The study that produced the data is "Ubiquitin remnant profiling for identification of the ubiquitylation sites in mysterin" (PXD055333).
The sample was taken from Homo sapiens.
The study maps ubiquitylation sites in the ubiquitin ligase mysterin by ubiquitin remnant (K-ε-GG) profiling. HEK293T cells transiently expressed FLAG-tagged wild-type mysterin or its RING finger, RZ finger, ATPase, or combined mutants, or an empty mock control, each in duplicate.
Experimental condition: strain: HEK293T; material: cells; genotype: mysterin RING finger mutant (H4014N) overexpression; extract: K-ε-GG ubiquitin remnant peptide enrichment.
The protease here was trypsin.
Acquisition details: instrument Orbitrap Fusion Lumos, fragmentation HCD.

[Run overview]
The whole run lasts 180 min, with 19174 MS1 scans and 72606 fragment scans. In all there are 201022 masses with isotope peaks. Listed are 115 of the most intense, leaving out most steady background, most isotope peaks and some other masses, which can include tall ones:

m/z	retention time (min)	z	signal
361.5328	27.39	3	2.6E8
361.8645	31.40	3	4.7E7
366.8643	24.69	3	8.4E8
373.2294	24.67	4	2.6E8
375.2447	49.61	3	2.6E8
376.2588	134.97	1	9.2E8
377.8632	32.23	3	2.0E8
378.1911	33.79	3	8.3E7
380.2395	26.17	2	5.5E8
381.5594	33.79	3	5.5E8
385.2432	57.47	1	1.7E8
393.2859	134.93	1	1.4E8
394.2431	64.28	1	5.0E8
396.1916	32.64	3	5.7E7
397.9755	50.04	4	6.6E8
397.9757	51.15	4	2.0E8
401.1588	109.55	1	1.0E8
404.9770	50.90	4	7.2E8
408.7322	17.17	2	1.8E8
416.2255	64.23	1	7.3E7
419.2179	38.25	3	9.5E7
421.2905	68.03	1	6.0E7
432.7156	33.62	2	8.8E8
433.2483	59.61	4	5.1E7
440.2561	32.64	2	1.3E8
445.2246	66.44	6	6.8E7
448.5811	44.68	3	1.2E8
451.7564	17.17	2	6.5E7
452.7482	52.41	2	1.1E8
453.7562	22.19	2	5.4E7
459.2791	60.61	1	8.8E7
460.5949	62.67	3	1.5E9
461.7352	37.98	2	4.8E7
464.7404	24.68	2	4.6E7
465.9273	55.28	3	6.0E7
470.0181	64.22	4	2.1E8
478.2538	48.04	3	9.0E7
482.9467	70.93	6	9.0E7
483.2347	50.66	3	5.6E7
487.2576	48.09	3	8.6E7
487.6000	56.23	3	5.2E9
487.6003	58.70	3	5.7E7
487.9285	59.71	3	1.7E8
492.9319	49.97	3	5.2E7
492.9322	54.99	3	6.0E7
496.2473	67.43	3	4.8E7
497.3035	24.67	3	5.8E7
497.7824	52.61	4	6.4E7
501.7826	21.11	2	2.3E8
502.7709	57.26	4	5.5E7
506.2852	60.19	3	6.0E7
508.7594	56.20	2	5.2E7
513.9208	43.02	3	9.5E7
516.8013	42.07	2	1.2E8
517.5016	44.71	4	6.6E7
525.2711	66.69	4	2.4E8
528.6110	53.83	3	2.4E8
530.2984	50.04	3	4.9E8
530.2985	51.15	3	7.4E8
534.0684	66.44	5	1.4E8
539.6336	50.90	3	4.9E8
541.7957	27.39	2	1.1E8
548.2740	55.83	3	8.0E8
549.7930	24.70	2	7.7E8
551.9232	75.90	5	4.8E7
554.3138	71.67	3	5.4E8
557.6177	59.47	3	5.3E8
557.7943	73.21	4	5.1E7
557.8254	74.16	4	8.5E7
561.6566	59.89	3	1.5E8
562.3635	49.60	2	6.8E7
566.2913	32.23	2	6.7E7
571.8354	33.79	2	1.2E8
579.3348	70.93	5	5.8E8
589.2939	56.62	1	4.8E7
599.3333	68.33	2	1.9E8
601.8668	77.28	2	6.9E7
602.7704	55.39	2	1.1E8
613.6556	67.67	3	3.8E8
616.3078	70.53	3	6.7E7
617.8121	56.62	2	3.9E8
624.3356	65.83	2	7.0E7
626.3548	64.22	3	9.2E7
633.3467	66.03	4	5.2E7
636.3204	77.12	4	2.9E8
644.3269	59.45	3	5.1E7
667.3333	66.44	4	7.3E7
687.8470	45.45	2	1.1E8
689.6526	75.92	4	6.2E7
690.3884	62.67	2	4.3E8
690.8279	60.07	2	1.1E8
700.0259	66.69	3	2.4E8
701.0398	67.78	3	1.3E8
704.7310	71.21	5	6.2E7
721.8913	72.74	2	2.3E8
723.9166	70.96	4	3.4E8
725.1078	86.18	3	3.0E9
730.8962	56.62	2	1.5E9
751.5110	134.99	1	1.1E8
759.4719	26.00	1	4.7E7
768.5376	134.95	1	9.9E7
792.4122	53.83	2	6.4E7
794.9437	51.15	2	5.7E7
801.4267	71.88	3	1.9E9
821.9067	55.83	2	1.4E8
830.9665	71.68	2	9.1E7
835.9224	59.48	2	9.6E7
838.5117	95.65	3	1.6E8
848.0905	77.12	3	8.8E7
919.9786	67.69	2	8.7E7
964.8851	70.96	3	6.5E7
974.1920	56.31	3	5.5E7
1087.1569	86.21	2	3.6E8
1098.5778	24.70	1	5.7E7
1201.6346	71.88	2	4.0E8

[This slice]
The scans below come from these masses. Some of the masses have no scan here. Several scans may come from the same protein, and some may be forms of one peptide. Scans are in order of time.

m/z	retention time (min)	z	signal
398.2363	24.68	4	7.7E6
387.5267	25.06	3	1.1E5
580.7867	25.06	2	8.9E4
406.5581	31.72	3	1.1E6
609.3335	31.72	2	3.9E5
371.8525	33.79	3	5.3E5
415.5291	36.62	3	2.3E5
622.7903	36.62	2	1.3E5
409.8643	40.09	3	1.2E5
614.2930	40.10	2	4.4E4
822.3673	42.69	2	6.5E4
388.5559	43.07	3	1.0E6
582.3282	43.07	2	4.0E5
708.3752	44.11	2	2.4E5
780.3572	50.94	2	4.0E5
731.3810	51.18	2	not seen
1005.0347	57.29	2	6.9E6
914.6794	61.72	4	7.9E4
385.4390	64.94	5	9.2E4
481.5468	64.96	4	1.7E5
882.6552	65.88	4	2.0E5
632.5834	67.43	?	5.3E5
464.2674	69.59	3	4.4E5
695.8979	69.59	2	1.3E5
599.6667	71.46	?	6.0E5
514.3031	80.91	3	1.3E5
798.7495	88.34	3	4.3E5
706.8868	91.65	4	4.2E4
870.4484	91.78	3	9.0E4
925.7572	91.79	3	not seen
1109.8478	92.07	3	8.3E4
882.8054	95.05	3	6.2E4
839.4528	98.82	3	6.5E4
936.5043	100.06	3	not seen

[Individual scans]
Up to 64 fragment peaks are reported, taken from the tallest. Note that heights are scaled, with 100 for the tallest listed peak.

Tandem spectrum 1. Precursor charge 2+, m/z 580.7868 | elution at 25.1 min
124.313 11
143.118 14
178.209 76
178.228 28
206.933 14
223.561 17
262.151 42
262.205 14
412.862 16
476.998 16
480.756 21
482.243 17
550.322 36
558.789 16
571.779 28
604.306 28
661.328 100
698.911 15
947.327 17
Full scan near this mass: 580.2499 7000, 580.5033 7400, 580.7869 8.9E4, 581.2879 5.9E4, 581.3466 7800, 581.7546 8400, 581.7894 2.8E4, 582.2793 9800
Assigned peaks: 262.151 y2+, 480.756 y9++, 482.243 b4-H2O+, 571.779 p-H2O++, 604.306 y6+, 661.328 y7+
Ranked matches:
* EAGK[GG]GGVADSR, probability 0.90

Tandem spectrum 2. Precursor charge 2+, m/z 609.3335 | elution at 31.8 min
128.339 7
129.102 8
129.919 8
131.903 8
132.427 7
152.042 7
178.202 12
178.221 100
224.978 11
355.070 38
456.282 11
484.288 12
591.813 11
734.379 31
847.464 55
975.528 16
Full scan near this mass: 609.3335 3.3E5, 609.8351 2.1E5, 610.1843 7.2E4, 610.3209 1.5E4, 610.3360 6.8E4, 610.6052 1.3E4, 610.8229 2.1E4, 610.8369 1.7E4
Assigned peaks: 484.288 b3+, 734.379 y7+, 847.464 y8+, 975.528 y9+
Ranked matches:
* K[GG]QLSSQGTVR, probability 0.90

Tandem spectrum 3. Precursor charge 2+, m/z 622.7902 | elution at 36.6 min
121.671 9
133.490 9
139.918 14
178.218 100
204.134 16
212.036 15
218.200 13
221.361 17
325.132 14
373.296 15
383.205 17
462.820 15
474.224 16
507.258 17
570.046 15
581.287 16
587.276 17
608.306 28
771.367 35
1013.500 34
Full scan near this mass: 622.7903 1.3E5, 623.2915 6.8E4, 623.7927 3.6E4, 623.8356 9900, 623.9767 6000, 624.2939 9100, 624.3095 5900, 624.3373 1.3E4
Assigned peaks: 204.134 y2+, 507.258 y7++, 587.276 y8++, 608.306 y5+, 771.367 y6+, 1013.500 y7+
Ranked matches:
* AC[Carbamidomethyl]K[GG]YFEQGK, probability 0.99

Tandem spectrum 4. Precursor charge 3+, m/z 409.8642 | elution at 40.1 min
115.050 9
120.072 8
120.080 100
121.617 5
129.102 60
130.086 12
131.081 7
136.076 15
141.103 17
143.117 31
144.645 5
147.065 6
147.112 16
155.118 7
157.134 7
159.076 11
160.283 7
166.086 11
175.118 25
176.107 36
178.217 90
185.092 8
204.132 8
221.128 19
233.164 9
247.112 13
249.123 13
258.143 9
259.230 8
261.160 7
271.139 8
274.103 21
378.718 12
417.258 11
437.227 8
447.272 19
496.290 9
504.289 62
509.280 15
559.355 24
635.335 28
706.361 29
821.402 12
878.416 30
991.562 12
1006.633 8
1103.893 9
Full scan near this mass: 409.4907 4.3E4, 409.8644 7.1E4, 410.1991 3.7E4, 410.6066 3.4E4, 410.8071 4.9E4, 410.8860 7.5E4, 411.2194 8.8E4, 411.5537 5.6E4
Assigned peaks: 120.080 Imm-F, 175.118 y1+, 221.128 a2+, 249.123 b2+, 274.103 TGD internal, 417.258 y2+, 504.289 y3+, 635.335 y4+, 706.361 y5+, 821.402 y6+, 878.416 y7+
Ranked matches:
* FTTGDAMSK[GG]R, probability 0.99

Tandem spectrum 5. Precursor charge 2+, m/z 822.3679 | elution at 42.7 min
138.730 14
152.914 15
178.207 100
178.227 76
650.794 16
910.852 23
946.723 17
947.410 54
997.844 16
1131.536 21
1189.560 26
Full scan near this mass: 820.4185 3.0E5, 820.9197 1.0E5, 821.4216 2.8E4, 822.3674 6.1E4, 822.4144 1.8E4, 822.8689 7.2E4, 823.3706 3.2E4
Assigned peaks: 650.794 y10-NH3++, 947.410 y8+, 1189.560 y9+
Ranked matches:
* YYQK[GG]GYC[Carbamidomethyl]AYGTR, probability 0.60

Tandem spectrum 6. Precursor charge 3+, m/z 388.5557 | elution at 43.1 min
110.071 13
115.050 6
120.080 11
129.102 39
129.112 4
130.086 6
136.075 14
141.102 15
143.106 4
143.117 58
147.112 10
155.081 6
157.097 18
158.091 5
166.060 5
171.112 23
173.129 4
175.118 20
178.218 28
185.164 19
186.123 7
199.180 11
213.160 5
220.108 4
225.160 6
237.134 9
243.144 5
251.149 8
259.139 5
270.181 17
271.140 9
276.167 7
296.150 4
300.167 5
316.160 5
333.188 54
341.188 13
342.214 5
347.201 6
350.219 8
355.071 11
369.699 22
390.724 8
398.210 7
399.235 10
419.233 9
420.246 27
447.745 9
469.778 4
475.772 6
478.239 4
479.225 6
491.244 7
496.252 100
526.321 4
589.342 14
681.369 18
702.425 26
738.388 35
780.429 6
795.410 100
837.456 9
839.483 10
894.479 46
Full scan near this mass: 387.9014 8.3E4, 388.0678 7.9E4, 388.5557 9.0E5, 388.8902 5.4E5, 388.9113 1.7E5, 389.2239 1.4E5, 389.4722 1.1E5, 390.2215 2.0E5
Assigned peaks: 129.102 a2+, 129.112 Imm-R, 136.075 Imm-Y, 143.117 GI-CO internal, 157.097 b2+, 158.091 y1-NH3+, 171.112 GI internal, 175.118 y1+, 185.164 IV-CO internal, 213.160 IV internal, 259.139 y2-NH3+, 270.181 b3+, 276.167 y2+, 300.167 GK[GG] internal, 316.160 y3-NH3+, 333.188 y3+, 369.699 y5++, 398.210 y6++, 399.235 VGK[GG] internal, 447.745 y7++, 478.239 y4-H2O+, 479.225 y4-NH3+, 496.252 y4+, 738.388 y5+, 795.410 y6+, 894.479 y7+
Ranked matches:
* VGIVGK[GG]YGTR, probability 0.99

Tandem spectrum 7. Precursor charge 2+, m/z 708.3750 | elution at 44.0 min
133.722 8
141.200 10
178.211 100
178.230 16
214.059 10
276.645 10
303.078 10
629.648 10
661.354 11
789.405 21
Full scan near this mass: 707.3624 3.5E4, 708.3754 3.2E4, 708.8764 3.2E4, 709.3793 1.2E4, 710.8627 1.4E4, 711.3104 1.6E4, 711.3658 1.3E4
Assigned peaks: 661.354 y6+, 789.405 y7+
Ranked matches:
* AEALK[GG]QGNAIMR, probability 0.60

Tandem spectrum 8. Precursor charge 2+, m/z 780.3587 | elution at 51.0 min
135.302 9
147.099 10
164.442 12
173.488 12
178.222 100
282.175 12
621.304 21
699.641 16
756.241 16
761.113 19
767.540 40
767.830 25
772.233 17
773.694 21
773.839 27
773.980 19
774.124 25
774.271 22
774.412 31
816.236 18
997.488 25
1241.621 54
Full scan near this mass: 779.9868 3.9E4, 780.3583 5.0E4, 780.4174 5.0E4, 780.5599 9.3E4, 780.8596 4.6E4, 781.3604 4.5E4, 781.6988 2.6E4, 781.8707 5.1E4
Assigned peaks: 621.304 y9++, 997.488 y7+, 1241.621 y9+
Ranked matches:
* GTC[Carbamidomethyl]PFGSK[GG]C[Carbamidomethyl]LYR, probability 0.60

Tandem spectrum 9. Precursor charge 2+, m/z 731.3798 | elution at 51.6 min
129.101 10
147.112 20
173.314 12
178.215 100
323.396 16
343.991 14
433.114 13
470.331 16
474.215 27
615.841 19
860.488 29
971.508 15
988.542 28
Assigned peaks: 129.101 y1-H2O+, 147.112 y1+, 470.331 y4+, 474.215 b3+, 615.841 y9++, 860.488 y7+, 971.508 y8-NH3+, 988.542 y8+
Ranked matches:
* C[Carbamidomethyl]AK[GG]QFENPIIK, probability 0.99

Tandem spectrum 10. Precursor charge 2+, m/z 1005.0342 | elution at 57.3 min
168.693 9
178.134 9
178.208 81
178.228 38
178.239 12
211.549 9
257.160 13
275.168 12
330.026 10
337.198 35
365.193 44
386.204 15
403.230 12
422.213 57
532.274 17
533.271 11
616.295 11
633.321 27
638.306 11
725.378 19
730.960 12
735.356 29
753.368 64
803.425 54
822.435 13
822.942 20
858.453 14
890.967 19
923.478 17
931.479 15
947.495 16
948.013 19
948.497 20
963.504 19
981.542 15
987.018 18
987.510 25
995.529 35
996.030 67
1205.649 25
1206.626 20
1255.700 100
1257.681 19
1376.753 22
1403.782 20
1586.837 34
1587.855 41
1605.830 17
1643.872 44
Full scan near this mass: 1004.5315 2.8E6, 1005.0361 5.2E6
Assigned peaks: nothing assigned
Ranked matches: not identified

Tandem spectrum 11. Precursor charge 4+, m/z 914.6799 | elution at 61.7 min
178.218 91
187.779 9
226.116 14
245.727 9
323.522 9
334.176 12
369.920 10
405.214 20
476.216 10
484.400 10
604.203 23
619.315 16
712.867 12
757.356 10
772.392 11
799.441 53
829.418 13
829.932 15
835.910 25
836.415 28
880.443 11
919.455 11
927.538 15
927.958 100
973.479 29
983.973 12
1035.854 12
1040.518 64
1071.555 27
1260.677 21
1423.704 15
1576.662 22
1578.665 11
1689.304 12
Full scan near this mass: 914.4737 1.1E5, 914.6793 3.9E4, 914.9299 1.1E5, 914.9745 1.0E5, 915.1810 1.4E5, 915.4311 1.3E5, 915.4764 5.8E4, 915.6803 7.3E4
Assigned peaks: 604.203 PGSC[Carbamidomethyl]SD internal, 772.392 b7+, 835.910 y13++, 836.415 y13++ iso1, 919.455 y15-NH3++, 927.958 y15++, 973.479 b9+, 1040.518 y17++, 1071.555 y9+, 1576.662 b15+
Ranked matches:
* KTQPSMVSNPGSC[Carbamidomethyl]SDPQPSPEMK[GG]PHSYLDAIR, probability 0.60

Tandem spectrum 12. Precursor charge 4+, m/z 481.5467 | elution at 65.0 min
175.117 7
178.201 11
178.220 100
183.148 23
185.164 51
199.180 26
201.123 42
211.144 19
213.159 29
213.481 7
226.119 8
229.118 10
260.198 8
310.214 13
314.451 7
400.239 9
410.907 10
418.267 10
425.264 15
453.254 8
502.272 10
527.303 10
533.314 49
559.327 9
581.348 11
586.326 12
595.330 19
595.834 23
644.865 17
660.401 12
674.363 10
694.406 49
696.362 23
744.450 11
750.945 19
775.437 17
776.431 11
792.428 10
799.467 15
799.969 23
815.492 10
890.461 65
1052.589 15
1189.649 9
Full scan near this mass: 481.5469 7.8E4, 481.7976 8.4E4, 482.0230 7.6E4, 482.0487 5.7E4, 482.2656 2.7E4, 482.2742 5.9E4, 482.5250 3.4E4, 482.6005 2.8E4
Assigned peaks: 175.117 y1+, 185.164 a2+, 213.159 b2+, 310.214 VIP internal, 400.239 y13++++, 425.264 y3+, 533.314 y13+++, 586.326 y9-H2O++, 595.330 y9++, 595.834 y9++ iso1, 644.865 y10++, 694.406 y11++, 750.945 y12++, 799.467 y13++, 799.969 y13++ iso1, 1052.589 y8+, 1189.649 y9+
Ranked matches:
* LVIPLVVHSAQK[GG]VHLR, probability 0.99

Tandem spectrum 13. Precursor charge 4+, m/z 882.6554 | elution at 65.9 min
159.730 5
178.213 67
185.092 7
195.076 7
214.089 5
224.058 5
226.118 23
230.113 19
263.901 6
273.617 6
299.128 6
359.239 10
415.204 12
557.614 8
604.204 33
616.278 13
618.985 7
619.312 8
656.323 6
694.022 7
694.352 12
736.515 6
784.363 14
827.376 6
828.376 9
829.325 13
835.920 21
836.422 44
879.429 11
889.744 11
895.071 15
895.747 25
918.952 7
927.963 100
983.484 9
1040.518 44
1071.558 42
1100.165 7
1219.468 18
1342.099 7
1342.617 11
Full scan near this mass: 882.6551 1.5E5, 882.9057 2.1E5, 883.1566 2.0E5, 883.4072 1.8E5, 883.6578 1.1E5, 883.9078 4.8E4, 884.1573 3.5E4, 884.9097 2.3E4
Assigned peaks: 185.092 PS internal, 226.118 QP internal, 230.113 b2+, 359.239 y3+, 557.614 y13+++, 604.204 PGSC[Carbamidomethyl]SD internal, 616.278 PSMVSN internal, 618.985 y15+++, 694.022 y17+++, 694.352 y17+++ iso1, 784.363 PSPEMK[GG] internal, 827.376 b8-H2O+, 835.920 y13++, 879.429 y14++, 895.071 y23+++, 918.952 y15-H2O++, 927.963 y15++, 983.484 y16-NH3++, 1040.518 y17++, 1071.558 y9+, 1100.165 y29+++, 1342.099 y23++
Ranked matches:
* TQPSMVSNPGSC[Carbamidomethyl]SDPQPSPEMK[GG]PHSYLDAIR, probability 0.90

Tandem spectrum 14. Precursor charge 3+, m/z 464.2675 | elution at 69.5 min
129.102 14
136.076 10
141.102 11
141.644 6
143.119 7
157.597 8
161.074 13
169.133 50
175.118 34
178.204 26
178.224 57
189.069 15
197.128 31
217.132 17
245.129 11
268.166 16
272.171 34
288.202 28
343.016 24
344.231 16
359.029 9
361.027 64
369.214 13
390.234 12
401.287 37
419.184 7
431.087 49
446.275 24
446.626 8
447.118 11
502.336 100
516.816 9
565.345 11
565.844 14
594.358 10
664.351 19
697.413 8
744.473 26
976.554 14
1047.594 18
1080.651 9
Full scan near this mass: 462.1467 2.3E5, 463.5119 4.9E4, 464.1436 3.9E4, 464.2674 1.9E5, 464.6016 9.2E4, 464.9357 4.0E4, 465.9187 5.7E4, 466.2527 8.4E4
Assigned peaks: 175.118 y1+, 217.132 a2+, 245.129 b2+, 268.166 PVA internal, 288.202 y2+, 369.214 PVAT internal, 401.287 y3+, 502.336 y4+, 744.473 y5+, 976.554 y7+, 1047.594 y8+
Ranked matches:
* FPVATMK[GG]TLLR, probability 0.99

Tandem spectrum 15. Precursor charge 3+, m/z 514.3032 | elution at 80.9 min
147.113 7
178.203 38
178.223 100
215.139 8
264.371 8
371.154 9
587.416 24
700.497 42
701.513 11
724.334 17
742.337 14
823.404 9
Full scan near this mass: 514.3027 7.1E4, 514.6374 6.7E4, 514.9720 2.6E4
Assigned peaks: 147.113 y1+, 371.154 PGSE internal, 587.416 y5+, 700.497 y6+, 724.334 b6-H2O+, 742.337 b6+, 823.404 b7-H2O+
Ranked matches:
* EK[GG]PGSEVLTLLLK, probability 0.90

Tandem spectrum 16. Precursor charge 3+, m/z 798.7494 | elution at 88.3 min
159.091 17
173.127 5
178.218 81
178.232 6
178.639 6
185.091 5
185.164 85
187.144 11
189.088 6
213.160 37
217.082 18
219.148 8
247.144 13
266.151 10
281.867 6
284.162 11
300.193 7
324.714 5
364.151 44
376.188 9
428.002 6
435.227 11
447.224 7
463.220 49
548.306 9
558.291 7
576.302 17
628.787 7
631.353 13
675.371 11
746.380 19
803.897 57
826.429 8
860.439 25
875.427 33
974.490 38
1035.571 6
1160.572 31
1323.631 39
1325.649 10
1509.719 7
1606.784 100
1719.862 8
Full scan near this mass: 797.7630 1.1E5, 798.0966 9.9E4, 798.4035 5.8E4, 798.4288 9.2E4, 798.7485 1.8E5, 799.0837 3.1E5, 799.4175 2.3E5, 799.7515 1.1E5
Assigned peaks: 159.091 Imm-W, 185.091 PS internal, 185.164 a2+, 189.088 SE-CO internal, 213.160 b2+, 217.082 SE internal, 219.148 FV-CO internal, 247.144 FV internal, 266.151 PSV-H2O internal, 284.162 PSV internal, 300.193 b3+, 364.151 SEF internal, 376.188 EFV internal, 447.224 PSVY internal, 463.220 SEFV internal, 548.306 a5+, 558.291 b5-H2O+, 576.302 b5+, 631.353 y4+, 675.371 b6+, 746.380 y5+, 803.897 y12++, 860.439 y13++, 875.427 y6+, 974.490 y7+, 1160.572 y8+, 1323.631 y9+, 1606.784 y12+, 1719.862 y13+
Ranked matches:
* VISEFVIPSVYWVEDQNK[GG]K, probability 0.95

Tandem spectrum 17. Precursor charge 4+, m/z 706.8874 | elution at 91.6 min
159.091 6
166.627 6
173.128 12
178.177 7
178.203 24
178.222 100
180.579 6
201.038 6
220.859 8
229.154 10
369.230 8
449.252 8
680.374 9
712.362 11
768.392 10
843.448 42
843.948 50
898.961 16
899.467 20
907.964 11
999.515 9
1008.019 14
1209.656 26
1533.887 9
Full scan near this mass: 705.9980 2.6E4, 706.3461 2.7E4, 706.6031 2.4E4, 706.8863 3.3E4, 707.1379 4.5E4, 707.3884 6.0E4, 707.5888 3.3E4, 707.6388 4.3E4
Assigned peaks: 680.374 b5-NH3+, 712.362 y6+, 843.448 y15++, 843.948 y15++ iso1, 898.961 y16-H2O++, 899.467 y16-NH3++, 907.964 y16++, 999.515 y9+, 1008.019 y18++, 1209.656 y11+
Ranked matches:
* QNK[GG]LVLSLEPLEHPLISSPSFFSK, probability 0.90

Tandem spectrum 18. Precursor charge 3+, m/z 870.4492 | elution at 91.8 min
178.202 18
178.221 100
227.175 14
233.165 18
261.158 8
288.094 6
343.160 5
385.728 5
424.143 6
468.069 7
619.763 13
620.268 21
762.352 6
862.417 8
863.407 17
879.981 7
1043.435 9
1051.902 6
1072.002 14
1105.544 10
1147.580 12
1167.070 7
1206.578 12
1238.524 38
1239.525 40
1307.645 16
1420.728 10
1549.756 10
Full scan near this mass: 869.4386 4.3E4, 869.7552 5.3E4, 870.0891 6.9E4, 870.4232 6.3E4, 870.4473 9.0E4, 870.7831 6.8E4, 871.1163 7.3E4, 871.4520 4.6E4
Assigned peaks: 233.165 a2+, 261.158 b2+, 762.352 y6+, 863.407 y7+, 1105.544 y8+, 1206.578 y9+, 1307.645 y10+, 1420.728 y11+, 1549.756 y12+
Ranked matches:
* LFQTNTELLELTTK[GG]TIEESER, probability 0.90

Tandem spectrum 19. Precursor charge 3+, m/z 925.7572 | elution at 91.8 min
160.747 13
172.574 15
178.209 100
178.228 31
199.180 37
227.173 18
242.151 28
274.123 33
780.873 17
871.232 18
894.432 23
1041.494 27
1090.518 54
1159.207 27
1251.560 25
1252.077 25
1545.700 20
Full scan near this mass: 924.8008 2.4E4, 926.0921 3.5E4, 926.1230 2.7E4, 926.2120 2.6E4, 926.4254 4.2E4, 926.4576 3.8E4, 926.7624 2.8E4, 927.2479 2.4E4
Assigned peaks: 274.123 b2+, 894.432 y8+, 1041.494 y9+, 1251.560 y20++
Ranked matches:
* IC[Carbamidomethyl]MLTFEHEMEK[GG]AFAFQASQDK, probability 0.60

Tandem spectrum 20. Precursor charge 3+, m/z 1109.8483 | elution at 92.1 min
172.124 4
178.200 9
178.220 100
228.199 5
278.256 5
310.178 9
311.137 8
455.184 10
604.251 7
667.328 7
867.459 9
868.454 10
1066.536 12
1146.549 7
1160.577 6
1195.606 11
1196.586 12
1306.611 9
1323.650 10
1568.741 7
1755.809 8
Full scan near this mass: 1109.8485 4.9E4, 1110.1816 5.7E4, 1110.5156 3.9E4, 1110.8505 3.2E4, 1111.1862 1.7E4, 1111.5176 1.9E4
Assigned peaks: 310.178 y2+, 311.137 b4-H2O+, 455.184 b6-H2O+, 604.251 b7+, 667.328 y5+, 867.459 y7+, 1066.536 y9+, 1146.549 b11+, 1195.606 y10+, 1306.611 y11-NH3+, 1323.650 y11+, 1568.741 y13+
Ranked matches:
* [Acetyl]-AASGSGMAQK[GG]TWELANNMQEAQSIDEIYK, probability 0.90

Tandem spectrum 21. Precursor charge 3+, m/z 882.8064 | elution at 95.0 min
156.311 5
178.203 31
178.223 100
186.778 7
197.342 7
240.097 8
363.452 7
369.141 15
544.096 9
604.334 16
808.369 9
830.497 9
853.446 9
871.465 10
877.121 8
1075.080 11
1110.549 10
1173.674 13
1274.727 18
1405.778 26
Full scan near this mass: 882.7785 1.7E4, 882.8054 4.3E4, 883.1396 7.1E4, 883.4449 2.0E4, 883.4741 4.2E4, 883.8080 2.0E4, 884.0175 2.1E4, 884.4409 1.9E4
Assigned peaks: 240.097 b2-NH3+, 369.141 b3-NH3+, 604.334 y5+, 830.497 y7+, 853.446 b8-H2O+, 871.465 b8+, 877.121 p-NH3+++, 1110.549 b10-H2O+, 1173.674 y9+, 1274.727 y10+, 1405.778 y11+
Ranked matches:
* QQEIASITEQLMTTK[GG]LISELQK, probability 0.90

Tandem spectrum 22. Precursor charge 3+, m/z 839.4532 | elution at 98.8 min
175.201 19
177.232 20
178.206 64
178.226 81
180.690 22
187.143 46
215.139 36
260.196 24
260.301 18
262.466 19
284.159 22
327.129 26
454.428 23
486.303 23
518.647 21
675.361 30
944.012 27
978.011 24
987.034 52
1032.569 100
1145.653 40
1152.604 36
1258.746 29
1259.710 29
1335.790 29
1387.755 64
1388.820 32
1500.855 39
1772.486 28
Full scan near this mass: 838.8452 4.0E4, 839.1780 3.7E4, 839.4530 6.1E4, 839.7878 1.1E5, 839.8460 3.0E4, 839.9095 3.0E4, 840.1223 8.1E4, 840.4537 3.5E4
Assigned peaks: 187.143 a2+, 215.139 b2+, 260.196 y2+, 284.159 b3-H2O+, 978.011 y17-H2O++, 987.034 y17++, 1032.569 y8+, 1145.653 y9+, 1258.746 y10+, 1387.755 y11+, 1500.855 y12+
Ranked matches:
* ITSELSEANALELLSK[GG]LNDTIK, probability 0.80
* ITSELSEANALELLSKLNDTIK[GG], probability 0.10
Same sequence; the site is what is uncertain.

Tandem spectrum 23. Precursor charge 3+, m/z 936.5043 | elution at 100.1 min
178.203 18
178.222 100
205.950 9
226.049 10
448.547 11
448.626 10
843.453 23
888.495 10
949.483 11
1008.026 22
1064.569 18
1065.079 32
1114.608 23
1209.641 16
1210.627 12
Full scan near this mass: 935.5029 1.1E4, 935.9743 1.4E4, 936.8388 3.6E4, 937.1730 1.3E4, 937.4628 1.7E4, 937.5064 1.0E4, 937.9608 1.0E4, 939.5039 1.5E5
Relative to scan 17, the neutral mass is about 17.03 Da lighter. Recurring here: scan 17's y11+, y15++ and y18++.
Assigned peaks: 843.453 y15++, 1008.026 y18++, 1064.569 y19++, 1065.079 y19++ iso1, 1209.641 y11+
Ranked matches:
* [Gln->pyro-Glu]-QNK[GG]LVLSLEPLEHPLISSPSFFSK, probability 0.60

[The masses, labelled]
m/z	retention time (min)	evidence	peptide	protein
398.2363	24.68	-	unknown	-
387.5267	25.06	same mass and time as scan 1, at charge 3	EAGK[GG]GGVADSR	SLC44A1
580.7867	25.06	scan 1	EAGK[GG]GGVADSR	SLC44A1
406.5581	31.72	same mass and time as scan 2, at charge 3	K[GG]QLSSQGTVR	MKRN2
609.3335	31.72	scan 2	K[GG]QLSSQGTVR	MKRN2
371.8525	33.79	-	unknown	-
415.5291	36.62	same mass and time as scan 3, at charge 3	AC[Carbamidomethyl]K[GG]YFEQGK	MKRN2
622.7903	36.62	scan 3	AC[Carbamidomethyl]K[GG]YFEQGK	MKRN2
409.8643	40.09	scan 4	FTTGDAMSK[GG]R	COTL1
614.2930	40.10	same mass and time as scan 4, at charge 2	FTTGDAMSK[GG]R	COTL1
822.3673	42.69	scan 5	YYQK[GG]GYC[Carbamidomethyl]AYGTR (uncertain)	MKRN2, if the peptide is right
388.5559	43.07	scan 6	VGIVGK[GG]YGTR	RPL37A
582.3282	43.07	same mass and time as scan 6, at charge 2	VGIVGK[GG]YGTR	RPL37A
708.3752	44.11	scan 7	AEALK[GG]QGNAIMR (uncertain)	NUP107, if the peptide is right
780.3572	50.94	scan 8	GTC[Carbamidomethyl]PFGSK[GG]C[Carbamidomethyl]LYR (uncertain)	MKRN2, if the peptide is right
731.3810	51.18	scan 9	C[Carbamidomethyl]AK[GG]QFENPIIK	MKRN2
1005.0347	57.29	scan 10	unknown	-
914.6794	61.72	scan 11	KTQPSMVSNPGSC[Carbamidomethyl]SDPQPSPEMK[GG]PHSYLDAIR (uncertain)	MKRN2, if the peptide is right
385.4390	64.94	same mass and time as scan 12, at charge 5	LVIPLVVHSAQK[GG]VHLR	RIF1
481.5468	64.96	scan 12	LVIPLVVHSAQK[GG]VHLR	RIF1
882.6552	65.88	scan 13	TQPSMVSNPGSC[Carbamidomethyl]SDPQPSPEMK[GG]PHSYLDAIR	MKRN2
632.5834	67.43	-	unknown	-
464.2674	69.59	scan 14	FPVATMK[GG]TLLR	RIF1
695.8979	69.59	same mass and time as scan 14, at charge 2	FPVATMK[GG]TLLR	RIF1
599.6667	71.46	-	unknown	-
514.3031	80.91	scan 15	EK[GG]PGSEVLTLLLK	RIF1
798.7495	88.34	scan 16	VISEFVIPSVYWVEDQNK[GG]K	MKRN2
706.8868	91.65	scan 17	QNK[GG]LVLSLEPLEHPLISSPSFFSK	RIF1
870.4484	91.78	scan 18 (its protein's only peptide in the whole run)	LFQTNTELLELTTK[GG]TIEESER	ATP11C (rests on one peptide)
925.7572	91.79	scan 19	IC[Carbamidomethyl]MLTFEHEMEK[GG]AFAFQASQDK (uncertain)	MKRN2, if the peptide is right
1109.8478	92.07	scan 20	[Acetyl]-AASGSGMAQK[GG]TWELANNMQEAQSIDEIYK	COPS5
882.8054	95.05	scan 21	QQEIASITEQLMTTK[GG]LISELQK	RIF1
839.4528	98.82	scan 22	ITSELSEANALELLSK[GG]LNDTIK (site uncertain)	RIF1
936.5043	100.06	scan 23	[Gln->pyro-Glu]-QNK[GG]LVLSLEPLEHPLISSPSFFSK (uncertain)	RIF1, if the peptide is right

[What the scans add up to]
- Scans 2, 3, 9, 13 and 16: 5 peptides of E3 ubiquitin-protein ligase makorin-2 (MKRN2, Q9H000). These scans cover residues 122-152, 276-286, 293-311, 326-334 and 362-371 of its 416 residues. Scans 5, 8, 11 and 19 may belong here too.
- Scans 12, 14, 15, 17, 21 and 22: 6 peptides of Telomere-associated protein RIF1 (RIF1, Q5UIP0). These scans cover residues 88-109, 187-202, 218-239, 450-473, 520-532 and 696-706 of its 2472 residues. Scan 23 may belong here too.